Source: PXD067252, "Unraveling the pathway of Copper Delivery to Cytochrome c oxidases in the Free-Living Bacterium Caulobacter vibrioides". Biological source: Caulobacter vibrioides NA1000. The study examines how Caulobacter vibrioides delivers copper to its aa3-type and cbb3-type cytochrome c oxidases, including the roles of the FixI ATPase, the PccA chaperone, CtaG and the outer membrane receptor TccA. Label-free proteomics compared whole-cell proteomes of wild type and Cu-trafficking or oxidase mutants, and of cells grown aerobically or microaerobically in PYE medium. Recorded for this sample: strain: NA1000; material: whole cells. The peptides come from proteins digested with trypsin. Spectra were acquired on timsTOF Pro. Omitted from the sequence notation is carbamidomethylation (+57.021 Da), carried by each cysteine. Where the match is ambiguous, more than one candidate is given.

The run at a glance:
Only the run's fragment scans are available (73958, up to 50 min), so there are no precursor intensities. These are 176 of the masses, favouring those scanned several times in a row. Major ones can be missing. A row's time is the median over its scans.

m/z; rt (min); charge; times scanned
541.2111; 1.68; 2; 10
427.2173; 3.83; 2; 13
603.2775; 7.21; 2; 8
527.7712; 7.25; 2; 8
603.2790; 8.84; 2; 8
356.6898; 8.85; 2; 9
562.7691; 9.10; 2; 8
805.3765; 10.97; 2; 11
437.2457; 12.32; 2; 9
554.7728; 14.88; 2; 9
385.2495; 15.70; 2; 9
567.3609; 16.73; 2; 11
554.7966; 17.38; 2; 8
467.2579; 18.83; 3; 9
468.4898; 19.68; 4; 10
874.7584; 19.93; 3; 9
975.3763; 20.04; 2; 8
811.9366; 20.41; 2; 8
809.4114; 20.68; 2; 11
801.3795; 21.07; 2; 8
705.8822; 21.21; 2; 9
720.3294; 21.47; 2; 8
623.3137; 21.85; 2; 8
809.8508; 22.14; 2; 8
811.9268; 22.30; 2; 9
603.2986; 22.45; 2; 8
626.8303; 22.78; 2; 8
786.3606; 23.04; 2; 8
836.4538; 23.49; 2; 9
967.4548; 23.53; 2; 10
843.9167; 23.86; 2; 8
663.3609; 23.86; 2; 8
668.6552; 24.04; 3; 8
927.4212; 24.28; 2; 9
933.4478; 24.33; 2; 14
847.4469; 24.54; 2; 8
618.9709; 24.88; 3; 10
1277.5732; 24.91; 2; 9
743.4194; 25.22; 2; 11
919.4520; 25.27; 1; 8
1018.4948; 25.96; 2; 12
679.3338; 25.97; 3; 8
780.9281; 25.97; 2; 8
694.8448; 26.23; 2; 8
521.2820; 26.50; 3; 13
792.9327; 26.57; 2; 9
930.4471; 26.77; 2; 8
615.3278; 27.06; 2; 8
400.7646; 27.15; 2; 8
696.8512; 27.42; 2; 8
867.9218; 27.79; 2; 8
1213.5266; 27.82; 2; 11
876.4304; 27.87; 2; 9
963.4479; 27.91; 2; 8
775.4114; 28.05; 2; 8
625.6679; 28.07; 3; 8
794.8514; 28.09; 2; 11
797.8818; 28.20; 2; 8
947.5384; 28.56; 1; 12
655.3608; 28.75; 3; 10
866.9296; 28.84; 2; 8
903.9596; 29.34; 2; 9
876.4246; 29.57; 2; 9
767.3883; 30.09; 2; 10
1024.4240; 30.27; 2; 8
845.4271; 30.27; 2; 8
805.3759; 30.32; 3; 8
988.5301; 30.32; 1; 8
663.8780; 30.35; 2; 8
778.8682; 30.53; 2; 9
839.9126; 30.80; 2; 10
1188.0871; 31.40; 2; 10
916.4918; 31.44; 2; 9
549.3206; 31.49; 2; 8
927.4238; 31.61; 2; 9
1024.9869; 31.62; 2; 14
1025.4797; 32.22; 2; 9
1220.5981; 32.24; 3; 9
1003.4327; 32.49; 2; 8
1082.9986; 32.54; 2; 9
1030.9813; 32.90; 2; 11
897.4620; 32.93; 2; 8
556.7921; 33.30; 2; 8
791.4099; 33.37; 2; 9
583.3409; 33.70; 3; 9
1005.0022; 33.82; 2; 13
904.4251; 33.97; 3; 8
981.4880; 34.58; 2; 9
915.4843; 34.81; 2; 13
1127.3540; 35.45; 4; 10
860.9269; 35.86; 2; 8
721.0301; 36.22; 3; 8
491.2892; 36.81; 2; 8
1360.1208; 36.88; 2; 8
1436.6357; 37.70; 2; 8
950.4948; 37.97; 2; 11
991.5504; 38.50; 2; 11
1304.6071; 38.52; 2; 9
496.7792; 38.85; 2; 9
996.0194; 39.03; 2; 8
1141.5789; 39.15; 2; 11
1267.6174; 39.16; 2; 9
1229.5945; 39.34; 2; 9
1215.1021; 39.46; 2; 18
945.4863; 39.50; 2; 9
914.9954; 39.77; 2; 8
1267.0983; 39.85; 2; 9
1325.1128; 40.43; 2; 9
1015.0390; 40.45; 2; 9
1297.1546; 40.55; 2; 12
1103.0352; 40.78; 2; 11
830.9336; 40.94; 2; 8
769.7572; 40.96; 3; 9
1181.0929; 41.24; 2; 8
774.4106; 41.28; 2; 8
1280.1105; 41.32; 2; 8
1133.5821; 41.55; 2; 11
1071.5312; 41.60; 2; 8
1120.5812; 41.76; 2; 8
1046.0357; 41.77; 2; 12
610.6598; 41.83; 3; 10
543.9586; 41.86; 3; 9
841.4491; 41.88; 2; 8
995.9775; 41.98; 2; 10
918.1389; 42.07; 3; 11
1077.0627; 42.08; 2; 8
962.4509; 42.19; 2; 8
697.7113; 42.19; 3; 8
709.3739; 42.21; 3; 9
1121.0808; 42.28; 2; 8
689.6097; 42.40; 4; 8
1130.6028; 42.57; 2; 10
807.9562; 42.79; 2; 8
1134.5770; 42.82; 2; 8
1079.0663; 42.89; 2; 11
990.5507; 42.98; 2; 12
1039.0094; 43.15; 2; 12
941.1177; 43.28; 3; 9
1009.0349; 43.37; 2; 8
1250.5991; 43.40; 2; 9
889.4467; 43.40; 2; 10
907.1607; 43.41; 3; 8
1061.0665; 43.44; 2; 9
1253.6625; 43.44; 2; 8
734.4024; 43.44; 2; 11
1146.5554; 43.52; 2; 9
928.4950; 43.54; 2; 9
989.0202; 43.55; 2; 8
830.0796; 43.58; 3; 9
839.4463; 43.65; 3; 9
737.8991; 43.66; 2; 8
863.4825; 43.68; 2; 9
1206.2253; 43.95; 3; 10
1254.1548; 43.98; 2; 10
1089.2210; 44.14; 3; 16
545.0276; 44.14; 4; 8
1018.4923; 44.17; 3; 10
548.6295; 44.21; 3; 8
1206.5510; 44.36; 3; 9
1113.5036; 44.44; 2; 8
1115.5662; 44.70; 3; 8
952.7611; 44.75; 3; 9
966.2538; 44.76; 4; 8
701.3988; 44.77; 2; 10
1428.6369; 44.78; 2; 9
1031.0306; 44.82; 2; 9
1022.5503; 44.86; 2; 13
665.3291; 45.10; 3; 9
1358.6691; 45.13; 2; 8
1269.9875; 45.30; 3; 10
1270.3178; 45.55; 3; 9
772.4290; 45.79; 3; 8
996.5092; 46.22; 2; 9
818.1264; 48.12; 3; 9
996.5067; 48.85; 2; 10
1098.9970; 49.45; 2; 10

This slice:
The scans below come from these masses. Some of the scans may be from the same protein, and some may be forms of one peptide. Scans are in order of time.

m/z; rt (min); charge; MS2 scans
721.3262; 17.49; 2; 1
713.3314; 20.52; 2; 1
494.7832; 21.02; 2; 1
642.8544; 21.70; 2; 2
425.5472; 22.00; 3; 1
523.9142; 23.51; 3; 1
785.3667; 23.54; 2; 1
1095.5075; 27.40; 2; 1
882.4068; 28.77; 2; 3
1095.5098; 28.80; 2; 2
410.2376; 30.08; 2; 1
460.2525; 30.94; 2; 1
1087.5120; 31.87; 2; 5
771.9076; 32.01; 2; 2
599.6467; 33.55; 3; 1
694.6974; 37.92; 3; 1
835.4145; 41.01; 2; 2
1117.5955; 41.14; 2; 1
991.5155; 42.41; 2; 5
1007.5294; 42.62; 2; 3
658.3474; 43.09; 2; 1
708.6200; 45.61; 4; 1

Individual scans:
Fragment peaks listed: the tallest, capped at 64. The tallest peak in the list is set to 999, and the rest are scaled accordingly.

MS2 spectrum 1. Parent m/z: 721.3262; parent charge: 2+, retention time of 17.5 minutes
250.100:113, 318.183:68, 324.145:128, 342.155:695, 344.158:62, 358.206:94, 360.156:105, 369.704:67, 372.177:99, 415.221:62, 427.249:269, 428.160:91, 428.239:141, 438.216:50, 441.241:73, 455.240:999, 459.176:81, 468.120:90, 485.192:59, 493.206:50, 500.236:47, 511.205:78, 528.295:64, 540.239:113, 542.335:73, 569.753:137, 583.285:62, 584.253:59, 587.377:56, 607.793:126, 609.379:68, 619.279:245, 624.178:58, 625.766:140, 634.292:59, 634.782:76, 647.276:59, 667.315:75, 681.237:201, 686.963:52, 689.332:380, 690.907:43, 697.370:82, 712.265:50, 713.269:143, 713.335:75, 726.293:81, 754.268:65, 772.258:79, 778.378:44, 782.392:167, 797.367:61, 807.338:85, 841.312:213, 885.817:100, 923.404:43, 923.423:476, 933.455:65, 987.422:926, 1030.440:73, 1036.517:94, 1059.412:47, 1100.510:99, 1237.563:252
Interpretation: FGHLPDQSM[Oxidation]HEK
How sure: 90%
Marked peaks:
250.100:113 n/a, 318.183:68 n/a, 324.145:128 b3-H2O, 342.155:695 b3, 344.158:62 n/a, 358.206:94 n/a, 360.156:105 n/a, 369.704:67 n/a, 372.177:99 n/a, 415.221:62 n/a, 427.249:269 n/a, 428.160:91 n/a, 428.239:141 n/a, 438.216:50 n/a, 441.241:73 n/a, 455.240:999 b4, 459.176:81 n/a, 468.120:90 n/a, 485.192:59 n/a, 493.206:50 n/a, 500.236:47 n/a, 511.205:78 n/a, 528.295:64 n/a, 540.239:113 n/a, 542.335:73 n/a, 569.753:137 n/a, 583.285:62 y5-CH4SO, 584.253:59 n/a, 587.377:56 n/a, 607.793:126 n/a, 609.379:68 n/a, 619.279:245 y10 2+, 624.178:58 n/a, 625.766:140 n/a, 634.292:59 n/a, 634.782:76 n/a, 647.276:59 y5, 667.315:75 b6, 681.237:201 n/a, 686.963:52 n/a, 689.332:380 prec-CH4SO 2+, 690.907:43 n/a, 697.370:82 n/a, 712.265:50 internal PDQSM[Oxidation]H, 713.269:143 n/a, 713.335:75 n/a, 726.293:81 n/a, 754.268:65 n/a, 772.258:79 n/a, 778.378:44 n/a, 782.392:167 n/a, 797.367:61 n/a, 807.338:85 n/a, 841.312:213 n/a, 885.817:100 n/a, 923.404:43 n/a, 923.423:476 y8-CH4SO, 933.455:65 n/a, 987.422:926 y8, 1030.440:73 n/a, 1036.517:94 n/a, 1059.412:47 n/a, 1100.510:99 y9, 1237.563:252 y10

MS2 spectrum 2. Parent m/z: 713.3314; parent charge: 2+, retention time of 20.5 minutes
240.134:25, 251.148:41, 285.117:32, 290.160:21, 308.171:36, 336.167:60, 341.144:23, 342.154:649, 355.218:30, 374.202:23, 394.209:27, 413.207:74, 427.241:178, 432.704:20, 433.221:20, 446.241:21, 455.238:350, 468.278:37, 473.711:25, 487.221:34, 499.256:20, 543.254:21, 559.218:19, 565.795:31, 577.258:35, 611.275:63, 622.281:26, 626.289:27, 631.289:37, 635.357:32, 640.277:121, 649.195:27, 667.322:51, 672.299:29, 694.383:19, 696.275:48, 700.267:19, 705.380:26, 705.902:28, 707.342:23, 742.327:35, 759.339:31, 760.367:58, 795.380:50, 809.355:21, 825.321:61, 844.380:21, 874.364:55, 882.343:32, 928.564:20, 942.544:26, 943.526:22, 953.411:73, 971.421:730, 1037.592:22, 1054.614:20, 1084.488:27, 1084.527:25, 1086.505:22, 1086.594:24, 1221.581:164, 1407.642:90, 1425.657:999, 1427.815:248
Relative to scan 1, this peptide measures about 15.99 Da lighter. Recurring here: scan 1's b3, b4 and b6. Shifted by that mass: that scan's y5 to 631.289, y8 to 971.421, y9 to 1084.527, y10 to 1221.581.
Interpretation: FGHLPDQSMHEK
How sure: 99%
Marked peaks:
240.134:25 n/a, 251.148:41 internal HL, 285.117:32 n/a, 290.160:21 n/a, 308.171:36 internal GHL, 336.167:60 n/a, 341.144:23 internal PDQ, 342.154:649 b3, 355.218:30 n/a, 374.202:23 n/a, 394.209:27 n/a, 413.207:74 y3, 427.241:178 a4, 432.704:20 b8-H2O 2+, 433.221:20 n/a, 446.241:21 n/a, 455.238:350 b4, 468.278:37 n/a, 473.711:25 n/a, 487.221:34 n/a, 499.256:20 n/a, 543.254:21 n/a, 559.218:19 internal PDQSM, 565.795:31 n/a, 577.258:35 n/a, 611.275:63 n/a, 622.281:26 n/a, 626.289:27 n/a, 631.289:37 y5, 635.357:32 n/a, 640.277:121 b11 2+, 649.195:27 n/a, 667.322:51 b6, 672.299:29 n/a, 694.383:19 n/a, 696.275:48 internal PDQSMH, 700.267:19 n/a, 705.380:26 n/a, 705.902:28 n/a, 707.342:23 n/a, 742.327:35 y6-NH3, 759.339:31 y6, 760.367:58 n/a, 795.380:50 b7, 809.355:21 n/a, 825.321:61 n/a, 844.380:21 n/a, 874.364:55 y7, 882.343:32 n/a, 928.564:20 n/a, 942.544:26 n/a, 943.526:22 n/a, 953.411:73 y8-H2O, 971.421:730 y8, 1037.592:22 n/a, 1054.614:20 n/a, 1084.488:27 n/a, 1084.527:25 y9, 1086.505:22 n/a, 1086.594:24 n/a, 1221.581:164 y10, 1407.642:90 n/a, 1425.657:999 prec, 1427.815:248 n/a

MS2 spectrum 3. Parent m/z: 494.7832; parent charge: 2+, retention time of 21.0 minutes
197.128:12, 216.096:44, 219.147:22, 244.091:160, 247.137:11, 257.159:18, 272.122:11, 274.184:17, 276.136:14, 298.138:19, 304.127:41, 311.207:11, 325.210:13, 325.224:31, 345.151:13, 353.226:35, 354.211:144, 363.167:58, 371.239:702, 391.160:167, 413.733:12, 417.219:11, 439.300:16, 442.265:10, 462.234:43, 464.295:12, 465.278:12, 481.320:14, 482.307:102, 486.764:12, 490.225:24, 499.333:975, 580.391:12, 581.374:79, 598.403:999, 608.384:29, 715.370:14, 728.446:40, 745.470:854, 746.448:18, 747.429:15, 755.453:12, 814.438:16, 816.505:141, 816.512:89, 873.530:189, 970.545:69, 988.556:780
Interpretation: DGAFVKPVR
How sure: 99%
Marked peaks:
197.128:12 internal PV, 216.096:44 a3, 219.147:22 n/a, 244.091:160 b3, 247.137:11 n/a, 257.159:18 y2-NH3, 272.122:11 n/a, 274.184:17 y2, 276.136:14 n/a, 298.138:19 n/a, 304.127:41 n/a, 311.207:11 n/a, 325.210:13 n/a, 325.224:31 internal VKP, 345.151:13 n/a, 353.226:35 y3-H2O, 354.211:144 y3-NH3, 363.167:58 a4, 371.239:702 y3, 391.160:167 b4, 413.733:12 n/a, 417.219:11 n/a, 439.300:16 n/a, 442.265:10 n/a, 462.234:43 a5, 464.295:12 n/a, 465.278:12 n/a, 481.320:14 y4-H2O, 482.307:102 y4-NH3, 486.764:12 n/a, 490.225:24 b5, 499.333:975 y4, 580.391:12 n/a, 581.374:79 y5-NH3, 598.403:999 y5, 608.384:29 n/a, 715.370:14 b7, 728.446:40 y6-NH3, 745.470:854 y6, 746.448:18 n/a, 747.429:15 n/a, 755.453:12 n/a, 814.438:16 b8, 816.505:141 n/a, 816.512:89 y7, 873.530:189 y8, 970.545:69 n/a, 988.556:780 prec

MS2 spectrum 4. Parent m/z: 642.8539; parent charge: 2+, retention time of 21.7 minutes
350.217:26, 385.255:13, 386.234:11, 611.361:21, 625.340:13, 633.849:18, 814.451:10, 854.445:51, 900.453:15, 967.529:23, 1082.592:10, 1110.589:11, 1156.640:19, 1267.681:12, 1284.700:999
Interpretation: AGTALGDASRPLR
How sure: 90%
Marked peaks:
350.217:26 y6 2+, 385.255:13 y3, 386.234:11 n/a, 611.361:21 y5-NH3, 625.340:13 n/a, 633.849:18 prec-H2O 2+, 814.451:10 y7, 854.445:51 y8-NH3, 900.453:15 b10, 967.529:23 y9-NH3, 1082.592:10 a12, 1110.589:11 b12, 1156.640:19 y11, 1267.681:12 n/a, 1284.700:999 prec

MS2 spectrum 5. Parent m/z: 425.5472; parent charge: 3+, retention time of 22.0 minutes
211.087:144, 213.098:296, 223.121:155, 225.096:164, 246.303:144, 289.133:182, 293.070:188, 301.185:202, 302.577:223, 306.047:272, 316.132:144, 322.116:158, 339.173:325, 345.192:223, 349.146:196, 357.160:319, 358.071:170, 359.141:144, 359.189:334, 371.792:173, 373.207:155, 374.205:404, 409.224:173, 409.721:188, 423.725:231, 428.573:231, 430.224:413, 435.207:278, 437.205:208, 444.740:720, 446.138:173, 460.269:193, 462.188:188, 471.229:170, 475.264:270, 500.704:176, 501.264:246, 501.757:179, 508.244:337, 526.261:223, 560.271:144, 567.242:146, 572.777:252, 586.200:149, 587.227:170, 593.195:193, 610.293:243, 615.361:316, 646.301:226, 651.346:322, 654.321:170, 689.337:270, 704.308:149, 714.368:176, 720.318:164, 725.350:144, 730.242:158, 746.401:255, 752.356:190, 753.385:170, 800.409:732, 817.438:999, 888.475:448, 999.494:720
Interpretation: AWEAAMRPNTK
How sure: 90%
Marked peaks:
211.087:144 n/a, 213.098:296 n/a, 223.121:155 n/a, 225.096:164 n/a, 246.303:144 n/a, 289.133:182 n/a, 293.070:188 n/a, 301.185:202 n/a, 302.577:223 n/a, 306.047:272 n/a, 316.132:144 n/a, 322.116:158 n/a, 339.173:325 n/a, 345.192:223 n/a, 349.146:196 n/a, 357.160:319 n/a, 358.071:170 n/a, 359.141:144 n/a, 359.189:334 internal AMR, 371.792:173 n/a, 373.207:155 n/a, 374.205:404 n/a, 409.224:173 y7 2+, 409.721:188 n/a, 423.725:231 n/a, 428.573:231 n/a, 430.224:413 internal AAMR, 435.207:278 n/a, 437.205:208 n/a, 444.740:720 y8 2+, 446.138:173 n/a, 460.269:193 n/a, 462.188:188 n/a, 471.229:170 n/a, 475.264:270 n/a, 500.704:176 n/a, 501.264:246 n/a, 501.757:179 n/a, 508.244:337 n/a, 526.261:223 n/a, 560.271:144 n/a, 567.242:146 n/a, 572.777:252 n/a, 586.200:149 n/a, 587.227:170 n/a, 593.195:193 n/a, 610.293:243 n/a, 615.361:316 y5, 646.301:226 n/a, 651.346:322 n/a, 654.321:170 n/a, 689.337:270 n/a, 704.308:149 n/a, 714.368:176 n/a, 720.318:164 n/a, 725.350:144 n/a, 730.242:158 n/a, 746.401:255 y6, 752.356:190 n/a, 753.385:170 n/a, 800.409:732 y7-NH3, 817.438:999 y7, 888.475:448 y8, 999.494:720 n/a

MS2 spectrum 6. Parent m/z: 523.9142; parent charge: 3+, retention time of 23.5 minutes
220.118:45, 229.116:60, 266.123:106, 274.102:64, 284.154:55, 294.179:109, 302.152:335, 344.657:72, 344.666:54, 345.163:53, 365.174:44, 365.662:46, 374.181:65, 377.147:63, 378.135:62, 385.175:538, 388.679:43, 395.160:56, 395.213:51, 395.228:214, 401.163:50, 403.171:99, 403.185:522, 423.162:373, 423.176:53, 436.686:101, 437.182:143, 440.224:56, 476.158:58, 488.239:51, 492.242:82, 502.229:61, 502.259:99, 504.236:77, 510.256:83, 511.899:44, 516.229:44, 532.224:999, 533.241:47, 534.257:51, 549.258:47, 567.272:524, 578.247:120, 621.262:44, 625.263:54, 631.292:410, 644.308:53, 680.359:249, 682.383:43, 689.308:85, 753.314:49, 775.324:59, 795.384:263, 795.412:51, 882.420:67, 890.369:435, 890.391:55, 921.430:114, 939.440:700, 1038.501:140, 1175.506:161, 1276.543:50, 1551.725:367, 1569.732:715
Interpretation: HQHEVGSDLGDTFK
How sure: 99%
Marked peaks:
220.118:45 n/a, 229.116:60 internal EV, 266.123:106 b2, 274.102:64 internal GDT, 284.154:55 n/a, 294.179:109 y2, 302.152:335 n/a, 344.657:72 n/a, 344.666:54 b6 2+, 345.163:53 n/a, 365.174:44 n/a, 365.662:46 n/a, 374.181:65 n/a, 377.147:63 n/a, 378.135:62 n/a, 385.175:538 b3-H2O, 388.679:43 n/a, 395.160:56 n/a, 395.213:51 n/a, 395.228:214 y3, 401.163:50 internal DLGD, 403.171:99 n/a, 403.185:522 b3, 423.162:373 n/a, 423.176:53 n/a, 436.686:101 b8-H2O 2+, 437.182:143 b8-NH3 2+, 440.224:56 n/a, 476.158:58 n/a, 488.239:51 n/a, 492.242:82 y4-H2O, 502.229:61 b9 2+, 502.259:99 n/a, 504.236:77 n/a, 510.256:83 y4, 511.899:44 n/a, 516.229:44 n/a, 532.224:999 b4, 533.241:47 n/a, 534.257:51 n/a, 549.258:47 y5-H2O, 567.272:524 y5, 578.247:120 n/a, 621.262:44 n/a, 625.263:54 n/a, 631.292:410 b5, 644.308:53 n/a, 680.359:249 y6, 682.383:43 n/a, 689.308:85 n/a, 753.314:49 n/a, 775.324:59 n/a, 795.384:263 y7, 795.412:51 n/a, 882.420:67 y8, 890.369:435 b8, 890.391:55 n/a, 921.430:114 y9-H2O, 939.440:700 y9, 1038.501:140 y10, 1175.506:161 b11, 1276.543:50 b12, 1551.725:367 n/a, 1569.732:715 prec

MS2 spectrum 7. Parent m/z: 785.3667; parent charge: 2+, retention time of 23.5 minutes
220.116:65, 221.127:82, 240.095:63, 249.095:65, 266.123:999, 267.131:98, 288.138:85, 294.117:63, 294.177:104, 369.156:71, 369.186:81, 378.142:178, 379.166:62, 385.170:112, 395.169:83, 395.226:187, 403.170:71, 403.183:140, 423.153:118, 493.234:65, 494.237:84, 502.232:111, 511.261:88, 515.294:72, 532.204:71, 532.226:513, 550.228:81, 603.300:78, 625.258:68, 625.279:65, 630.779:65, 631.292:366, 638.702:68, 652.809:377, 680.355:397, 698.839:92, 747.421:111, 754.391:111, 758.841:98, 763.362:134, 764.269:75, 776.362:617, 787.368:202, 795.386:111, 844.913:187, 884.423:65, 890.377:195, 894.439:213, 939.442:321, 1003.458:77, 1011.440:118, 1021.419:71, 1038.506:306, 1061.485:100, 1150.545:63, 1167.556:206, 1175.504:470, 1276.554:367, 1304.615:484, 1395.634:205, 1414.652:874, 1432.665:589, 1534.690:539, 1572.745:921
The same neutral mass as scan 6, in a different charge state and at about the same time. The peaks in common include scan 6's b11, b12, y2, y3, y6, y7, y9 and y10.
Interpretation: HQHEVGSDLGDTFK
How sure: 99%
Marked peaks:
220.116:65 n/a, 221.127:82 n/a, 240.095:63 n/a, 249.095:65 b2-NH3, 266.123:999 b2, 267.131:98 n/a, 288.138:85 n/a, 294.117:63 n/a, 294.177:104 y2, 369.156:71 n/a, 369.186:81 n/a, 378.142:178 n/a, 379.166:62 b7-H2O 2+, 385.170:112 b3-H2O, 395.169:83 internal QHE, 395.226:187 y3, 403.170:71 n/a, 403.183:140 b3, 423.153:118 n/a, 493.234:65 y4-NH3, 494.237:84 internal QHEV, 502.232:111 b9 2+, 511.261:88 n/a, 515.294:72 n/a, 532.204:71 n/a, 532.226:513 b4, 550.228:81 n/a, 603.300:78 a5, 625.258:68 n/a, 625.279:65 n/a, 630.779:65 n/a, 631.292:366 b5, 638.702:68 n/a, 652.809:377 y12 2+, 680.355:397 y6, 698.839:92 n/a, 747.421:111 n/a, 754.391:111 n/a, 758.841:98 n/a, 763.362:134 n/a, 764.269:75 n/a, 776.362:617 prec-H2O 2+, 787.368:202 n/a, 795.386:111 y7, 844.913:187 n/a, 884.423:65 n/a, 890.377:195 b8, 894.439:213 n/a, 939.442:321 y9, 1003.458:77 b9, 1011.440:118 n/a, 1021.419:71 n/a, 1038.506:306 y10, 1061.485:100 n/a, 1150.545:63 n/a, 1167.556:206 y11, 1175.504:470 b11, 1276.554:367 b12, 1304.615:484 y12, 1395.634:205 n/a, 1414.652:874 y13-H2O, 1432.665:589 y13, 1534.690:539 n/a, 1572.745:921 n/a

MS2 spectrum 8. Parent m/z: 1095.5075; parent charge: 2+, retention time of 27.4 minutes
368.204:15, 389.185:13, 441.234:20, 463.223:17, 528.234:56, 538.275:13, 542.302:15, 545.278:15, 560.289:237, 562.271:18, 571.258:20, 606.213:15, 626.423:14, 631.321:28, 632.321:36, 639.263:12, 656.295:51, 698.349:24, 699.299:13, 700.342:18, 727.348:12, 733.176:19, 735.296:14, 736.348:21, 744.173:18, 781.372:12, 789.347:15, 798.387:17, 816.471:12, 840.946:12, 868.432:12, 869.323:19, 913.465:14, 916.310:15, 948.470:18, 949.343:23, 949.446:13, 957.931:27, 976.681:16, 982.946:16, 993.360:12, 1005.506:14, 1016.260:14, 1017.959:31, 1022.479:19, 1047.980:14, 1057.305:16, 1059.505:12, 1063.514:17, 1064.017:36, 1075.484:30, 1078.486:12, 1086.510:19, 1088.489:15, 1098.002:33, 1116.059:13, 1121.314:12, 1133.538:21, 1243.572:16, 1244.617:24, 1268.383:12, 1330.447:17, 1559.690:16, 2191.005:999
Interpretation: GVAGDQQAALM[Oxidation]GQGCVAPGQMK
How sure: 90%
Marked peaks:
368.204:15 n/a, 389.185:13 y3-NH3, 441.234:20 n/a, 463.223:17 n/a, 528.234:56 b6, 538.275:13 n/a, 542.302:15 n/a, 545.278:15 n/a, 560.289:237 y5, 562.271:18 n/a, 571.258:20 n/a, 606.213:15 n/a, 626.423:14 n/a, 631.321:28 y6, 632.321:36 n/a, 639.263:12 b7-NH3, 656.295:51 b7, 698.349:24 n/a, 699.299:13 n/a, 700.342:18 n/a, 727.348:12 b8, 733.176:19 n/a, 735.296:14 n/a, 736.348:21 n/a, 744.173:18 n/a, 781.372:12 n/a, 789.347:15 n/a, 798.387:17 b9, 816.471:12 n/a, 840.946:12 n/a, 868.432:12 n/a, 869.323:19 n/a, 913.465:14 n/a, 916.310:15 n/a, 948.470:18 n/a, 949.343:23 n/a, 949.446:13 n/a, 957.931:27 n/a, 976.681:16 n/a, 982.946:16 n/a, 993.360:12 n/a, 1005.506:14 n/a, 1016.260:14 n/a, 1017.959:31 n/a, 1022.479:19 n/a, 1047.980:14 n/a, 1057.305:16 n/a, 1059.505:12 n/a, 1063.514:17 n/a, 1064.017:36 n/a, 1075.484:30 y10, 1078.486:12 n/a, 1086.510:19 prec-H2O 2+, 1088.489:15 n/a, 1098.002:33 n/a, 1116.059:13 n/a, 1121.314:12 n/a, 1133.538:21 n/a, 1243.572:16 b13, 1244.617:24 n/a, 1268.383:12 n/a, 1330.447:17 n/a, 1559.690:16 b16, 2191.005:999 n/a

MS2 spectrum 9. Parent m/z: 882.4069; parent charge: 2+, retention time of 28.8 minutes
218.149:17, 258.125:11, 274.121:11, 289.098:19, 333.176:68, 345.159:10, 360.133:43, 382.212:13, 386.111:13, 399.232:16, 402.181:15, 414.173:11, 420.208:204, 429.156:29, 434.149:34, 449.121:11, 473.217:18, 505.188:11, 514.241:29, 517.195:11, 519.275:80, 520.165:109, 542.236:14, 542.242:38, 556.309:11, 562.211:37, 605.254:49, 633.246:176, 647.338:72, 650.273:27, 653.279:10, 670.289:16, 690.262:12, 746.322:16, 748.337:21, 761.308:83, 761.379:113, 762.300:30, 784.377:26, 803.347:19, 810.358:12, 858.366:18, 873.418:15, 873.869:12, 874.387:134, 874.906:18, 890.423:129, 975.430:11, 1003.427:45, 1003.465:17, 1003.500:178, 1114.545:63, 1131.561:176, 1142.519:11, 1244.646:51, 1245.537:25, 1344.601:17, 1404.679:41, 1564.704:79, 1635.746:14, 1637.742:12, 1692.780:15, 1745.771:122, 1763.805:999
Interpretation: AGACCLQIENQVSDAK
How sure: 99%
Marked peaks:
218.149:17 y2, 258.125:11 n/a, 274.121:11 internal CL, 289.098:19 internal GAC, 333.176:68 y3, 345.159:10 n/a, 360.133:43 b4, 382.212:13 n/a, 386.111:13 n/a, 399.232:16 n/a, 402.181:15 internal CLQ, 414.173:11 n/a, 420.208:204 y4, 429.156:29 n/a, 434.149:34 internal CCL, 449.121:11 n/a, 473.217:18 n/a, 505.188:11 internal ACCL, 514.241:29 n/a, 517.195:11 n/a, 519.275:80 y5, 520.165:109 b5, 542.236:14 n/a, 542.242:38 n/a, 556.309:11 n/a, 562.211:37 internal CCLQ, 605.254:49 a6, 633.246:176 b6, 647.338:72 y6, 650.273:27 n/a, 653.279:10 n/a, 670.289:16 n/a, 690.262:12 n/a, 746.322:16 n/a, 748.337:21 n/a, 761.308:83 b7, 761.379:113 y7, 762.300:30 n/a, 784.377:26 n/a, 803.347:19 n/a, 810.358:12 n/a, 858.366:18 n/a, 873.418:15 n/a, 873.869:12 n/a, 874.387:134 b8, 874.906:18 n/a, 890.423:129 y8, 975.430:11 a9, 1003.427:45 b9, 1003.465:17 n/a, 1003.500:178 y9, 1114.545:63 y10-NH3, 1131.561:176 y10, 1142.519:11 n/a, 1244.646:51 y11, 1245.537:25 b11, 1344.601:17 b12, 1404.679:41 y12, 1564.704:79 y13, 1635.746:14 y14, 1637.742:12 n/a, 1692.780:15 y15, 1745.771:122 n/a, 1763.805:999 prec

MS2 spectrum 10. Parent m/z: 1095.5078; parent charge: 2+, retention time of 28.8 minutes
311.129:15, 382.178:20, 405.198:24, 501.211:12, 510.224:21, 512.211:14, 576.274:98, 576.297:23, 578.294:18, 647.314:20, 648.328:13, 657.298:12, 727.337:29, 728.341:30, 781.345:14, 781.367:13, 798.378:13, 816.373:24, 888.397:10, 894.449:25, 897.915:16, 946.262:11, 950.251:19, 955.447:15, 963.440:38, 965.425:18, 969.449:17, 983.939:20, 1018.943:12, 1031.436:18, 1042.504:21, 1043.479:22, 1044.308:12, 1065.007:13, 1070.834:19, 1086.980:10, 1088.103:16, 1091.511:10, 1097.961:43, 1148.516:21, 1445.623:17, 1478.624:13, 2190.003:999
Interpretation: GVAGDQQAALMGQGCVAPGQM[Oxidation]K
How sure: 90%
Marked peaks:
311.129:15 n/a, 382.178:20 b5-H2O, 405.198:24 n/a, 501.211:12 n/a, 510.224:21 b6-H2O, 512.211:14 n/a, 576.274:98 y5, 576.297:23 n/a, 578.294:18 n/a, 647.314:20 y6, 648.328:13 n/a, 657.298:12 n/a, 727.337:29 b8, 728.341:30 n/a, 781.345:14 b9-NH3, 781.367:13 n/a, 798.378:13 b9, 816.373:24 n/a, 888.397:10 n/a, 894.449:25 b10-NH3, 897.915:16 n/a, 946.262:11 n/a, 950.251:19 n/a, 955.447:15 n/a, 963.440:38 y9, 965.425:18 n/a, 969.449:17 n/a, 983.939:20 n/a, 1018.943:12 n/a, 1031.436:18 n/a, 1042.504:21 b11, 1043.479:22 n/a, 1044.308:12 n/a, 1065.007:13 n/a, 1070.834:19 n/a, 1086.980:10 prec-NH3 2+, 1088.103:16 n/a, 1091.511:10 y10, 1097.961:43 n/a, 1148.516:21 y11, 1445.623:17 n/a, 1478.624:13 n/a, 2190.003:999 prec

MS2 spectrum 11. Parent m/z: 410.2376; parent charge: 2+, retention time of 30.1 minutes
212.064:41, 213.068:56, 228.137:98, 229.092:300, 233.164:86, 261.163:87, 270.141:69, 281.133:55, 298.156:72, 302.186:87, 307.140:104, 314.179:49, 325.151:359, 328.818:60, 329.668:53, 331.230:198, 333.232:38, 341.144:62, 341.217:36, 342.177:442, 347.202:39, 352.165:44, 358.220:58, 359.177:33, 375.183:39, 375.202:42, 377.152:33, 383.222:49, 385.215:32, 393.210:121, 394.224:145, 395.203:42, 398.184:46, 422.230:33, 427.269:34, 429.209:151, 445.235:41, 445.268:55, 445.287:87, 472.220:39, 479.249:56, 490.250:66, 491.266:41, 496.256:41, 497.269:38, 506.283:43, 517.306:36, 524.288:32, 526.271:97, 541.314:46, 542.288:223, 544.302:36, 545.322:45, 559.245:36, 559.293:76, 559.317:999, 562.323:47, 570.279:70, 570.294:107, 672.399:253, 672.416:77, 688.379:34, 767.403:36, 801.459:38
Interpretation: FLNALEI
How sure: 90%
Marked peaks:
212.064:41 n/a, 213.068:56 n/a, 228.137:98 n/a, 229.092:300 n/a, 233.164:86 a2, 261.163:87 b2, 270.141:69 n/a, 281.133:55 n/a, 298.156:72 n/a, 302.186:87 n/a, 307.140:104 n/a, 314.179:49 n/a, 325.151:359 n/a, 328.818:60 n/a, 329.668:53 n/a, 331.230:198 n/a, 333.232:38 n/a, 341.144:62 n/a, 341.217:36 n/a, 342.177:442 n/a, 347.202:39 a3, 352.165:44 n/a, 358.220:58 n/a, 359.177:33 n/a, 375.183:39 n/a, 375.202:42 b3, 377.152:33 n/a, 383.222:49 n/a, 385.215:32 n/a, 393.210:121 n/a, 394.224:145 n/a, 395.203:42 n/a, 398.184:46 n/a, 422.230:33 n/a, 427.269:34 n/a, 429.209:151 b4-NH3, 445.235:41 n/a, 445.268:55 y4, 445.287:87 n/a, 472.220:39 n/a, 479.249:56 n/a, 490.250:66 n/a, 491.266:41 n/a, 496.256:41 n/a, 497.269:38 n/a, 506.283:43 n/a, 517.306:36 n/a, 524.288:32 n/a, 526.271:97 n/a, 541.314:46 b5-H2O, 542.288:223 b5-NH3, 544.302:36 n/a, 545.322:45 n/a, 559.245:36 n/a, 559.293:76 n/a, 559.317:999 b5, 562.323:47 n/a, 570.279:70 n/a, 570.294:107 n/a, 672.399:253 y6, 672.416:77 n/a, 688.379:34 b6, 767.403:36 n/a, 801.459:38 n/a

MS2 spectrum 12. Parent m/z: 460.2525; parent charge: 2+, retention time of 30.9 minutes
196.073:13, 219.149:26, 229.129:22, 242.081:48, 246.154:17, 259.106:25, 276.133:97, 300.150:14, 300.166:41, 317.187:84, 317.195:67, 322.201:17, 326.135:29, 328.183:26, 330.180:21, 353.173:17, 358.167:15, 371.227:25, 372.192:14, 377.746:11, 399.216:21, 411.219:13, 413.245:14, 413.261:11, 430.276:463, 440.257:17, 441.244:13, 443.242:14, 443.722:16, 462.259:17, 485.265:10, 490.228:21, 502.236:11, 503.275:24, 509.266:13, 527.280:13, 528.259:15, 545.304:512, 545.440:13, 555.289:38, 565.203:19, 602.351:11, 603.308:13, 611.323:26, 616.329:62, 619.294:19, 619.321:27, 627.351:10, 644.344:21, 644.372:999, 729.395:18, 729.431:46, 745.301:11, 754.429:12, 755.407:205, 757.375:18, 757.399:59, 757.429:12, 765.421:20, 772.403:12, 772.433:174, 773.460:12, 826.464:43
Interpretation: FQVDIAAR
How sure: 99%
Marked peaks:
196.073:13 n/a, 219.149:26 n/a, 229.129:22 y2-NH3, 242.081:48 n/a, 246.154:17 y2, 259.106:25 b2-NH3, 276.133:97 b2, 300.150:14 n/a, 300.166:41 y3-NH3, 317.187:84 n/a, 317.195:67 y3, 322.201:17 n/a, 326.135:29 n/a, 328.183:26 internal VDI, 330.180:21 n/a, 353.173:17 n/a, 358.167:15 n/a, 371.227:25 n/a, 372.192:14 n/a, 377.746:11 n/a, 399.216:21 n/a, 411.219:13 n/a, 413.245:14 y4-NH3, 413.261:11 n/a, 430.276:463 y4, 440.257:17 n/a, 441.244:13 n/a, 443.242:14 n/a, 443.722:16 n/a, 462.259:17 n/a, 485.265:10 n/a, 490.228:21 b4, 502.236:11 n/a, 503.275:24 n/a, 509.266:13 n/a, 527.280:13 n/a, 528.259:15 n/a, 545.304:512 y5, 545.440:13 n/a, 555.289:38 n/a, 565.203:19 n/a, 602.351:11 n/a, 603.308:13 b5, 611.323:26 n/a, 616.329:62 n/a, 619.294:19 n/a, 619.321:27 n/a, 627.351:10 y6-NH3, 644.344:21 n/a, 644.372:999 y6, 729.395:18 n/a, 729.431:46 n/a, 745.301:11 n/a, 754.429:12 y7-H2O, 755.407:205 y7-NH3, 757.375:18 n/a, 757.399:59 n/a, 757.429:12 n/a, 765.421:20 n/a, 772.403:12 n/a, 772.433:174 y7, 773.460:12 n/a, 826.464:43 n/a

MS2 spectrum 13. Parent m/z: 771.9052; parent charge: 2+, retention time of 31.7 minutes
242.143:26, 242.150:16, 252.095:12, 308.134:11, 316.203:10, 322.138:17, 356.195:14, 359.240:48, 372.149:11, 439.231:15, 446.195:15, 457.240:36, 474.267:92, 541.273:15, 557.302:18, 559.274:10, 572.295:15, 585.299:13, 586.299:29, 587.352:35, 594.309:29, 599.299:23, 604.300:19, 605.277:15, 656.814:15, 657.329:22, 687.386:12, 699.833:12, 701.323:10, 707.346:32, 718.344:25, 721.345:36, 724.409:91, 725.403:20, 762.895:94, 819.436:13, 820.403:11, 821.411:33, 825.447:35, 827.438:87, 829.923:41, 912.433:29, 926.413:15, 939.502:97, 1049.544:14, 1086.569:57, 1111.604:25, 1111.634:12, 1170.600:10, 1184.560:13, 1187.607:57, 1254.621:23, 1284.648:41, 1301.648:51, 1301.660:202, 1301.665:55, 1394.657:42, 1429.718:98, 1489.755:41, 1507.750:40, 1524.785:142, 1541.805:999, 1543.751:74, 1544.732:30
Interpretation: LQNTFNTHLDIAR
How sure: 99%
Marked peaks:
242.143:26 n/a, 242.150:16 b2, 252.095:12 n/a, 308.134:11 n/a, 316.203:10 n/a, 322.138:17 n/a, 356.195:14 b3, 359.240:48 y3, 372.149:11 n/a, 439.231:15 b4-H2O, 446.195:15 n/a, 457.240:36 b4, 474.267:92 y4, 541.273:15 n/a, 557.302:18 n/a, 559.274:10 n/a, 572.295:15 n/a, 585.299:13 n/a, 586.299:29 b5-H2O, 587.352:35 y5, 594.309:29 y10 2+, 599.299:23 n/a, 604.300:19 n/a, 605.277:15 n/a, 656.814:15 n/a, 657.329:22 n/a, 687.386:12 n/a, 699.833:12 n/a, 701.323:10 b6-NH3, 707.346:32 n/a, 718.344:25 b6, 721.345:36 n/a, 724.409:91 y6, 725.403:20 n/a, 762.895:94 prec-H2O 2+, 819.436:13 n/a, 820.403:11 n/a, 821.411:33 n/a, 825.447:35 n/a, 827.438:87 n/a, 829.923:41 n/a, 912.433:29 n/a, 926.413:15 n/a, 939.502:97 y8, 1049.544:14 n/a, 1086.569:57 y9, 1111.604:25 n/a, 1111.634:12 n/a, 1170.600:10 y10-NH3, 1184.560:13 b10, 1187.607:57 y10, 1254.621:23 n/a, 1284.648:41 n/a, 1301.648:51 n/a, 1301.660:202 y11, 1301.665:55 n/a, 1394.657:42 n/a, 1429.718:98 y12, 1489.755:41 n/a, 1507.750:40 n/a, 1524.785:142 n/a, 1541.805:999 n/a, 1543.751:74 n/a, 1544.732:30 n/a

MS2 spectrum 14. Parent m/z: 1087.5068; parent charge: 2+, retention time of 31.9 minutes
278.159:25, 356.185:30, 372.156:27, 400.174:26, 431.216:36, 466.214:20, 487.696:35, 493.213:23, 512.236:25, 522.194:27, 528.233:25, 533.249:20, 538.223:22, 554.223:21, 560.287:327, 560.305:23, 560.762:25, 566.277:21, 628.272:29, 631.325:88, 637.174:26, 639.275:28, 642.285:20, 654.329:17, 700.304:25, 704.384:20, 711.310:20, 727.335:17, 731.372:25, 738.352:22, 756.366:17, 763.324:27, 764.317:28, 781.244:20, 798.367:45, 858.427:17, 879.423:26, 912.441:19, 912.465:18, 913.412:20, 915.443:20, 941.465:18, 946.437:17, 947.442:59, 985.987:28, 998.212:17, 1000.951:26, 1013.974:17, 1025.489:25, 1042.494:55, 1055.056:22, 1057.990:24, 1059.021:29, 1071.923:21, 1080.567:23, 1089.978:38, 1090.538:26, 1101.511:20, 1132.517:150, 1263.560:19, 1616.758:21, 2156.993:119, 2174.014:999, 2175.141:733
Relative to scan 8, this peptide measures about 16.00 Da lighter. Shared peaks include scan 8's b6, b8, y5 and y6.
Interpretation: GVAGDQQAALMGQGCVAPGQMK
How sure: 90%
Marked peaks:
278.159:25 y2, 356.185:30 n/a, 372.156:27 n/a, 400.174:26 n/a, 431.216:36 n/a, 466.214:20 n/a, 487.696:35 n/a, 493.213:23 n/a, 512.236:25 n/a, 522.194:27 n/a, 528.233:25 b6, 533.249:20 n/a, 538.223:22 n/a, 554.223:21 n/a, 560.287:327 y5, 560.305:23 n/a, 560.762:25 n/a, 566.277:21 n/a, 628.272:29 n/a, 631.325:88 y6, 637.174:26 n/a, 639.275:28 b7-NH3, 642.285:20 n/a, 654.329:17 n/a, 700.304:25 n/a, 704.384:20 n/a, 711.310:20 n/a, 727.335:17 b8, 731.372:25 n/a, 738.352:22 n/a, 756.366:17 n/a, 763.324:27 n/a, 764.317:28 n/a, 781.244:20 n/a, 798.367:45 b9, 858.427:17 n/a, 879.423:26 y17-NH3 2+, 912.441:19 n/a, 912.465:18 n/a, 913.412:20 n/a, 915.443:20 n/a, 941.465:18 n/a, 946.437:17 n/a, 947.442:59 y9, 985.987:28 n/a, 998.212:17 n/a, 1000.951:26 y20-NH3 2+, 1013.974:17 n/a, 1025.489:25 b11-NH3, 1042.494:55 b11, 1055.056:22 n/a, 1057.990:24 n/a, 1059.021:29 y21 2+, 1071.923:21 n/a, 1080.567:23 n/a, 1089.978:38 n/a, 1090.538:26 n/a, 1101.511:20 n/a, 1132.517:150 y11, 1263.560:19 y12, 1616.758:21 n/a, 2156.993:119 n/a, 2174.014:999 prec, 2175.141:733 n/a

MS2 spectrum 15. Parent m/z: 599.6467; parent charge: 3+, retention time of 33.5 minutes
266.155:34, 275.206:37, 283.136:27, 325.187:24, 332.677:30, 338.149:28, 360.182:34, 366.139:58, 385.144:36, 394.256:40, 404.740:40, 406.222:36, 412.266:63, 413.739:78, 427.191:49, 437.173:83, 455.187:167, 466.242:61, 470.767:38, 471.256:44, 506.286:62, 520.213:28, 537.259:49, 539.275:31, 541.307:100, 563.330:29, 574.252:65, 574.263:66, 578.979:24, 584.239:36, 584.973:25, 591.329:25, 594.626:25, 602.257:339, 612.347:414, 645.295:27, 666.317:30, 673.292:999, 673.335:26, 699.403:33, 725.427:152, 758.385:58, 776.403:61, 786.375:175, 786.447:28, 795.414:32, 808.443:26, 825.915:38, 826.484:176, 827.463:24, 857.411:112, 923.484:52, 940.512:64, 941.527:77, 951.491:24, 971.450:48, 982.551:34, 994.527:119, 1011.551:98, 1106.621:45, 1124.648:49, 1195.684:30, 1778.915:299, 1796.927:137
Interpretation: QADS[Dehydrated]AFALANTIAEHKK
How sure: 50%
Other possibilities: QAD[Dehydrated]SAFALANTIAEHKK (confidence 35%)
Marked peaks (first sequence):
266.155:34 n/a, 275.206:37 y2, 283.136:27 n/a, 325.187:24 n/a, 332.677:30 n/a, 338.149:28 n/a, 360.182:34 n/a, 366.139:58 b4-H2O, 385.144:36 n/a, 394.256:40 y3-H2O, 404.740:40 y7-H2O 2+, 406.222:36 n/a, 412.266:63 y3, 413.739:78 y7 2+, 427.191:49 a5, 437.173:83 b5-H2O, 455.187:167 b5, 466.242:61 internal AEHK, 470.767:38 y8 2+, 471.256:44 n/a, 506.286:62 y9 2+, 520.213:28 n/a, 537.259:49 n/a, 539.275:31 n/a, 541.307:100 y4, 563.330:29 n/a, 574.252:65 n/a, 574.263:66 a6, 578.979:24 n/a, 584.239:36 b6-H2O, 584.973:25 n/a, 591.329:25 n/a, 594.626:25 n/a, 602.257:339 b6, 612.347:414 y5, 645.295:27 a7, 666.317:30 n/a, 673.292:999 b7, 673.335:26 n/a, 699.403:33 n/a, 725.427:152 y6, 758.385:58 a8, 776.403:61 n/a, 786.375:175 b8, 786.447:28 n/a, 795.414:32 n/a, 808.443:26 n/a, 825.915:38 b16 2+, 826.484:176 y7, 827.463:24 n/a, 857.411:112 b9, 923.484:52 y8-NH3, 940.512:64 y8, 941.527:77 n/a, 951.491:24 n/a, 971.450:48 b10, 982.551:34 n/a, 994.527:119 y9-NH3, 1011.551:98 y9, 1106.621:45 y10-H2O, 1124.648:49 y10, 1195.684:30 y11, 1778.915:299 n/a, 1796.927:137 prec

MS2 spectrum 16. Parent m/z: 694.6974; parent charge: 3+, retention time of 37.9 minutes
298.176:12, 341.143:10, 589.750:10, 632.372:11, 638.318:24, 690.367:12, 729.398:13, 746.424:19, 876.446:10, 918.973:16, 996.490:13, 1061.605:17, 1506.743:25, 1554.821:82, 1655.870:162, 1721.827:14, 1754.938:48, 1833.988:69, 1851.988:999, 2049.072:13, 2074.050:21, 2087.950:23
Interpretation: TEPVTPENPLKDGELAIMK
How sure: 90%
Marked peaks:
298.176:12 internal PVT, 341.143:10 internal PEN, 589.750:10 n/a, 632.372:11 n/a, 638.318:24 internal PVTPEN, 690.367:12 n/a, 729.398:13 n/a, 746.424:19 n/a, 876.446:10 y8, 918.973:16 n/a, 996.490:13 n/a, 1061.605:17 n/a, 1506.743:25 n/a, 1554.821:82 y14, 1655.870:162 y15, 1721.827:14 n/a, 1754.938:48 y16, 1833.988:69 y17-H2O, 1851.988:999 y17, 2049.072:13 n/a, 2074.050:21 n/a, 2087.950:23 n/a

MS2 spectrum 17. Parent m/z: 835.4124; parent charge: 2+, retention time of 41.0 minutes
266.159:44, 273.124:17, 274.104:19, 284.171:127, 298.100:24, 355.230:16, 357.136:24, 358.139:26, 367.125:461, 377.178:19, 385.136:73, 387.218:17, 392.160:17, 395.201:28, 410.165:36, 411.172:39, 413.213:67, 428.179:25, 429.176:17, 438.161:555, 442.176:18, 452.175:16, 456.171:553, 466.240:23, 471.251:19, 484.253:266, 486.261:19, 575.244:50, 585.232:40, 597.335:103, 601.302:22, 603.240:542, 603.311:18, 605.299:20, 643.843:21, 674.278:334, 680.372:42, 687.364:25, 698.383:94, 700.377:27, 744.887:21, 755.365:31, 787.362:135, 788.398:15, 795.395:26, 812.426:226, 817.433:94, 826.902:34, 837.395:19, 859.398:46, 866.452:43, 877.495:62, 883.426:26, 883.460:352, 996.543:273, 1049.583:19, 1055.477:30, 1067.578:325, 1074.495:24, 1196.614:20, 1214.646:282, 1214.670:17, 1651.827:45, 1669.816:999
Interpretation: [Gln->pyro-Glu]-QADSAFALANTIAEHK
How sure: 99%
Marked peaks:
266.159:44 y2-H2O, 273.124:17 n/a, 274.104:19 internal ADS, 284.171:127 y2, 298.100:24 b3, 355.230:16 n/a, 357.136:24 n/a, 358.139:26 n/a, 367.125:461 b4-H2O, 377.178:19 internal SAFA, 385.136:73 b4, 387.218:17 n/a, 392.160:17 n/a, 395.201:28 y3-H2O, 410.165:36 n/a, 411.172:39 n/a, 413.213:67 y3, 428.179:25 a5, 429.176:17 n/a, 438.161:555 b5-H2O, 442.176:18 n/a, 452.175:16 n/a, 456.171:553 b5, 466.240:23 y4-H2O, 471.251:19 n/a, 484.253:266 y4, 486.261:19 n/a, 575.244:50 a6, 585.232:40 b6-H2O, 597.335:103 y5, 601.302:22 n/a, 603.240:542 b6, 603.311:18 n/a, 605.299:20 n/a, 643.843:21 n/a, 674.278:334 b7, 680.372:42 y6-H2O, 687.364:25 n/a, 698.383:94 y6, 700.377:27 n/a, 744.887:21 n/a, 755.365:31 n/a, 787.362:135 b8, 788.398:15 n/a, 795.395:26 y7-NH3, 812.426:226 y7, 817.433:94 n/a, 826.902:34 prec-NH3 2+, 837.395:19 n/a, 859.398:46 n/a, 866.452:43 n/a, 877.495:62 n/a, 883.426:26 n/a, 883.460:352 y8, 996.543:273 y9, 1049.583:19 y10-H2O, 1055.477:30 b11-H2O, 1067.578:325 y10, 1074.495:24 n/a, 1196.614:20 n/a, 1214.646:282 y11, 1214.670:17 n/a, 1651.827:45 n/a, 1669.816:999 prec

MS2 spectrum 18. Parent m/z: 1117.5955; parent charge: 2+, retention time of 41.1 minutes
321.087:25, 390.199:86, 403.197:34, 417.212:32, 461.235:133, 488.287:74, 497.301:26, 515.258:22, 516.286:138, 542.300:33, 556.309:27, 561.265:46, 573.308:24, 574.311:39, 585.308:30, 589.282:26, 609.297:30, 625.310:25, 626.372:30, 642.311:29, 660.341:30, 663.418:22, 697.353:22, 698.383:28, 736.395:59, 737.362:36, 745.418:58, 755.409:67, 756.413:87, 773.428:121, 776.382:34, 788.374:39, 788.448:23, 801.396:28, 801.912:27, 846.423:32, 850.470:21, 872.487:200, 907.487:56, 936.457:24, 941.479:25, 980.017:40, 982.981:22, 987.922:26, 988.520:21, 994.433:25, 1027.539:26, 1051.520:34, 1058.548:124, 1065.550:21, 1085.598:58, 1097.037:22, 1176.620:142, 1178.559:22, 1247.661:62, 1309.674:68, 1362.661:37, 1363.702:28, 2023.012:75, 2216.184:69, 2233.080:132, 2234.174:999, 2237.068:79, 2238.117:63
Interpretation: no reliable match
A peptide near this m/z would explain some peaks: VIM[Oxidation]GVGSIVDAPTAGIYIANGAK/2 at m/z 1117.09, with b5 at 516.286, b6 at 573.308, b7 at 660.341, y7 at 736.395, b8 at 773.428, b9 at 872.487

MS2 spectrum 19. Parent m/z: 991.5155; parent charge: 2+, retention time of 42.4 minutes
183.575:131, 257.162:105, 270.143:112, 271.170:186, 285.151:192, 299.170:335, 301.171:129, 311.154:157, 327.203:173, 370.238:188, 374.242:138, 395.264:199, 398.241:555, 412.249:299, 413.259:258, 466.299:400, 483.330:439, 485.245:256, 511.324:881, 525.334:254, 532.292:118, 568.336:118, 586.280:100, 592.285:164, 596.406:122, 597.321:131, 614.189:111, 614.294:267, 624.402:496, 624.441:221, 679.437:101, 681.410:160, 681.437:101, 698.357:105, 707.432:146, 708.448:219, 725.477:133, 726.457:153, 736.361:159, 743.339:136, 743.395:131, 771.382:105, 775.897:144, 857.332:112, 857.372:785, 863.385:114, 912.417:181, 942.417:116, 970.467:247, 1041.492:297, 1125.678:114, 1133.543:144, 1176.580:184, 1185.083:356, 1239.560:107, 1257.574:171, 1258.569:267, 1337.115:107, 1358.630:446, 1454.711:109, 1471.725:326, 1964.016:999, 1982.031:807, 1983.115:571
Interpretation: VLGGAILTSEAINEEFYR
How sure: 99%
Marked peaks:
183.575:131 n/a, 257.162:105 n/a, 270.143:112 n/a, 271.170:186 n/a, 285.151:192 n/a, 299.170:335 internal AIN, 301.171:129 n/a, 311.154:157 n/a, 327.203:173 b4, 370.238:188 n/a, 374.242:138 n/a, 395.264:199 n/a, 398.241:555 b5, 412.249:299 n/a, 413.259:258 n/a, 466.299:400 n/a, 483.330:439 a6, 485.245:256 y3, 511.324:881 b6, 525.334:254 n/a, 532.292:118 n/a, 568.336:118 n/a, 586.280:100 n/a, 592.285:164 n/a, 596.406:122 n/a, 597.321:131 n/a, 614.189:111 n/a, 614.294:267 y4, 624.402:496 b7, 624.441:221 n/a, 679.437:101 n/a, 681.410:160 n/a, 681.437:101 n/a, 698.357:105 n/a, 707.432:146 b8-H2O, 708.448:219 n/a, 725.477:133 n/a, 726.457:153 n/a, 736.361:159 y12 2+, 743.339:136 y5, 743.395:131 n/a, 771.382:105 n/a, 775.897:144 n/a, 857.332:112 n/a, 857.372:785 y6, 863.385:114 n/a, 912.417:181 n/a, 942.417:116 n/a, 970.467:247 y7, 1041.492:297 y8, 1125.678:114 n/a, 1133.543:144 n/a, 1176.580:184 n/a, 1185.083:356 n/a, 1239.560:107 y10-H2O, 1257.574:171 y10, 1258.569:267 n/a, 1337.115:107 n/a, 1358.630:446 y11, 1454.711:109 n/a, 1471.725:326 y12, 1964.016:999 n/a, 1982.031:807 prec, 1983.115:571 n/a

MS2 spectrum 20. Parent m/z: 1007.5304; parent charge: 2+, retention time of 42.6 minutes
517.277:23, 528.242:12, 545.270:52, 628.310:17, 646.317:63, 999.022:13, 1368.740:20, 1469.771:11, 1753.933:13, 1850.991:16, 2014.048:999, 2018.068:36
Interpretation: YPQGVTPGGVDVDDIIQLK
How sure: 60%
Marked peaks:
517.277:23 a5, 528.242:12 b5-NH3, 545.270:52 b5, 628.310:17 b6-H2O, 646.317:63 b6, 999.022:13 prec-NH3 2+, 1368.740:20 y13, 1469.771:11 y14, 1753.933:13 y17, 1850.991:16 y18, 2014.048:999 prec, 2018.068:36 n/a

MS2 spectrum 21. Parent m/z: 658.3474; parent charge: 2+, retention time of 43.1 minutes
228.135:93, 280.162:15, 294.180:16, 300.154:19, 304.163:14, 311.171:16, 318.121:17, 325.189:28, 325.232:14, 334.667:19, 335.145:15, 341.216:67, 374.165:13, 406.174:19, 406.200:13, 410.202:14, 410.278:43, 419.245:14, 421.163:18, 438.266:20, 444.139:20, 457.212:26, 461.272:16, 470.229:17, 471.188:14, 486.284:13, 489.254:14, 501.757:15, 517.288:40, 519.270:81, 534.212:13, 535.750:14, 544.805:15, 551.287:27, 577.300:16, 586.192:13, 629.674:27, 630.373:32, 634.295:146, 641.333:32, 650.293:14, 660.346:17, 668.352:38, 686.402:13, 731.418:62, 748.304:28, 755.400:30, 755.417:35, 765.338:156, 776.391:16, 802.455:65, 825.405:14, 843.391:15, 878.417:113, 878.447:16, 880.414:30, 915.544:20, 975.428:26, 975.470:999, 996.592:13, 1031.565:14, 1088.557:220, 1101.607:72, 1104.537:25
Interpretation: GAVLPIMDLACR
How sure: 99%
Marked peaks:
228.135:93 b3, 280.162:15 n/a, 294.180:16 n/a, 300.154:19 internal DLA, 304.163:14 n/a, 311.171:16 n/a, 318.121:17 y2-NH3, 325.189:28 n/a, 325.232:14 n/a, 334.667:19 n/a, 335.145:15 y2, 341.216:67 b4, 374.165:13 y6-H2O 2+, 406.174:19 n/a, 406.200:13 n/a, 410.202:14 n/a, 410.278:43 n/a, 419.245:14 n/a, 421.163:18 n/a, 438.266:20 b5, 444.139:20 n/a, 457.212:26 internal PIMD, 461.272:16 n/a, 470.229:17 n/a, 471.188:14 n/a, 486.284:13 n/a, 489.254:14 n/a, 501.757:15 n/a, 517.288:40 n/a, 519.270:81 y4, 534.212:13 n/a, 535.750:14 n/a, 544.805:15 n/a, 551.287:27 n/a, 577.300:16 n/a, 586.192:13 n/a, 629.674:27 n/a, 630.373:32 n/a, 634.295:146 y5, 641.333:32 internal PIMDLA, 650.293:14 n/a, 660.346:17 n/a, 668.352:38 n/a, 686.402:13 n/a, 731.418:62 n/a, 748.304:28 y6-NH3, 755.400:30 n/a, 755.417:35 n/a, 765.338:156 y6, 776.391:16 n/a, 802.455:65 n/a, 825.405:14 n/a, 843.391:15 n/a, 878.417:113 y7, 878.447:16 n/a, 880.414:30 n/a, 915.544:20 n/a, 975.428:26 n/a, 975.470:999 y8, 996.592:13 n/a, 1031.565:14 n/a, 1088.557:220 y9, 1101.607:72 n/a, 1104.537:25 n/a

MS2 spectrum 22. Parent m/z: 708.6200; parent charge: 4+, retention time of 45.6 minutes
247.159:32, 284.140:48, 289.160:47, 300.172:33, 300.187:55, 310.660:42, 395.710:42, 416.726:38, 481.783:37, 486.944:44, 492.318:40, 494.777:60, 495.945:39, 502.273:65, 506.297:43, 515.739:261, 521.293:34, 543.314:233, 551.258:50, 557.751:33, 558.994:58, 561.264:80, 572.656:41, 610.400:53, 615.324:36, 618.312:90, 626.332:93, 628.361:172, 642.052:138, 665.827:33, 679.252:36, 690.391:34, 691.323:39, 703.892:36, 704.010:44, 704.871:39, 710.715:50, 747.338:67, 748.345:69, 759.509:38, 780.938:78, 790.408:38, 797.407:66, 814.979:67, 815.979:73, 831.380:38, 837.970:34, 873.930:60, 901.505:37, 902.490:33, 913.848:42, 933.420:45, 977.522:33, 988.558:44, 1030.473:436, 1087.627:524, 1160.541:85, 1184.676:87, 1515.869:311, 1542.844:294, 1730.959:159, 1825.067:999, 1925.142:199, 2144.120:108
Interpretation: AAKPDHAVVVVPAFTGLGAPWWDAEAR
How sure: 90%
Marked peaks:
247.159:32 n/a, 284.140:48 n/a, 289.160:47 n/a, 300.172:33 n/a, 300.187:55 n/a, 310.660:42 b6 2+, 395.710:42 b8 2+, 416.726:38 n/a, 481.783:37 n/a, 486.944:44 n/a, 492.318:40 n/a, 494.777:60 b10 2+, 495.945:39 n/a, 502.273:65 n/a, 506.297:43 n/a, 515.739:261 y8 2+, 521.293:34 n/a, 543.314:233 n/a, 551.258:50 y9 2+, 557.751:33 n/a, 558.994:58 n/a, 561.264:80 y5, 572.656:41 n/a, 610.400:53 n/a, 615.324:36 n/a, 618.312:90 n/a, 626.332:93 n/a, 628.361:172 b13 2+, 642.052:138 n/a, 665.827:33 n/a, 679.252:36 n/a, 690.391:34 n/a, 691.323:39 n/a, 703.892:36 n/a, 704.010:44 n/a, 704.871:39 n/a, 710.715:50 n/a, 747.338:67 y6, 748.345:69 n/a, 759.509:38 n/a, 780.938:78 b16 2+, 790.408:38 b8, 797.407:66 n/a, 814.979:67 n/a, 815.979:73 n/a, 831.380:38 n/a, 837.970:34 n/a, 873.930:60 n/a, 901.505:37 b19 2+, 902.490:33 n/a, 913.848:42 n/a, 933.420:45 y7, 977.522:33 n/a, 988.558:44 b10, 1030.473:436 y8, 1087.627:524 b11, 1160.541:85 n/a, 1184.676:87 b12, 1515.869:311 n/a, 1542.844:294 b16-H2O, 1730.959:159 b18, 1825.067:999 n/a, 1925.142:199 n/a, 2144.120:108 n/a

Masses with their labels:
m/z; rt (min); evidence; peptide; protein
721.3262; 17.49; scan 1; FGHLPDQSM[Oxidation]HEK; Isocitrate lyase (A0A0H3C983)
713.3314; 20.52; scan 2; FGHLPDQSMHEK; Isocitrate lyase (A0A0H3C983)
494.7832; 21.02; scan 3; DGAFVKPVR; Isocitrate lyase (A0A0H3C983)
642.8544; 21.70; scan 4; AGTALGDASRPLR; glpK
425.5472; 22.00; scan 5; AWEAAMRPNTK; metZ
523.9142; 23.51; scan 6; HQHEVGSDLGDTFK; Isocitrate lyase (A0A0H3C983)
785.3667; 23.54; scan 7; HQHEVGSDLGDTFK; Isocitrate lyase (A0A0H3C983)
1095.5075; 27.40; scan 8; GVAGDQQAALM[Oxidation]GQGCVAPGQMK; glpK
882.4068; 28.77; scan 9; AGACCLQIENQVSDAK; Isocitrate lyase (A0A0H3C983)
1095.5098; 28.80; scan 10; GVAGDQQAALMGQGCVAPGQM[Oxidation]K; glpK
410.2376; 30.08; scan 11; FLNALEI; metZ
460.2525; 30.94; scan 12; FQVDIAAR; Isocitrate lyase (A0A0H3C983)
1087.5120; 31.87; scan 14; GVAGDQQAALMGQGCVAPGQMK; glpK
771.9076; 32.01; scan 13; LQNTFNTHLDIAR; Isocitrate lyase (A0A0H3C983)
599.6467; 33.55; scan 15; QADS[Dehydrated]AFALANTIAEHKK (site uncertain); metZ
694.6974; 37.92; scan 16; TEPVTPENPLKDGELAIMK; Isocitrate lyase (A0A0H3C983)
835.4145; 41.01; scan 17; [Gln->pyro-Glu]-QADSAFALANTIAEHK; metZ
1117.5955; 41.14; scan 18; not assigned; -
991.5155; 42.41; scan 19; VLGGAILTSEAINEEFYR; metZ
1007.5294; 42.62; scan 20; YPQGVTPGGVDVDDIIQLK (uncertain); Isocitrate lyase (A0A0H3C983), if the peptide is right
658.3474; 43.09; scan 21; GAVLPIMDLACR; cheW
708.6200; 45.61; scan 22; AAKPDHAVVVVPAFTGLGAPWWDAEAR; glpK

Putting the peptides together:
- Scans 1, 2, 3, 6, 7, 9, 12, 13 and 16: 7 peptides of Isocitrate lyase (CCNA_01841, A0A0H3C983). These scans cover residues 37-49, 114-125, 207-222, 293-320, 441-448 and 502-515 of its 539 residues. Scan 20 may belong here too.
- Scans 4, 8, 10, 14 and 22: 3 peptides of Glycerol kinase (glpK, A0A0H3C917). These scans cover residues 24-36, 239-260 and 333-359 of its 496 residues.
- Scans 5, 11, 15, 17 and 19: 5 peptides of O-succinylhomoserine sulfhydrylase (metZ, A0A0H3C9I9). These scans cover residues 141-151, 218-235, 267-283 and 325-331 of its 394 residues.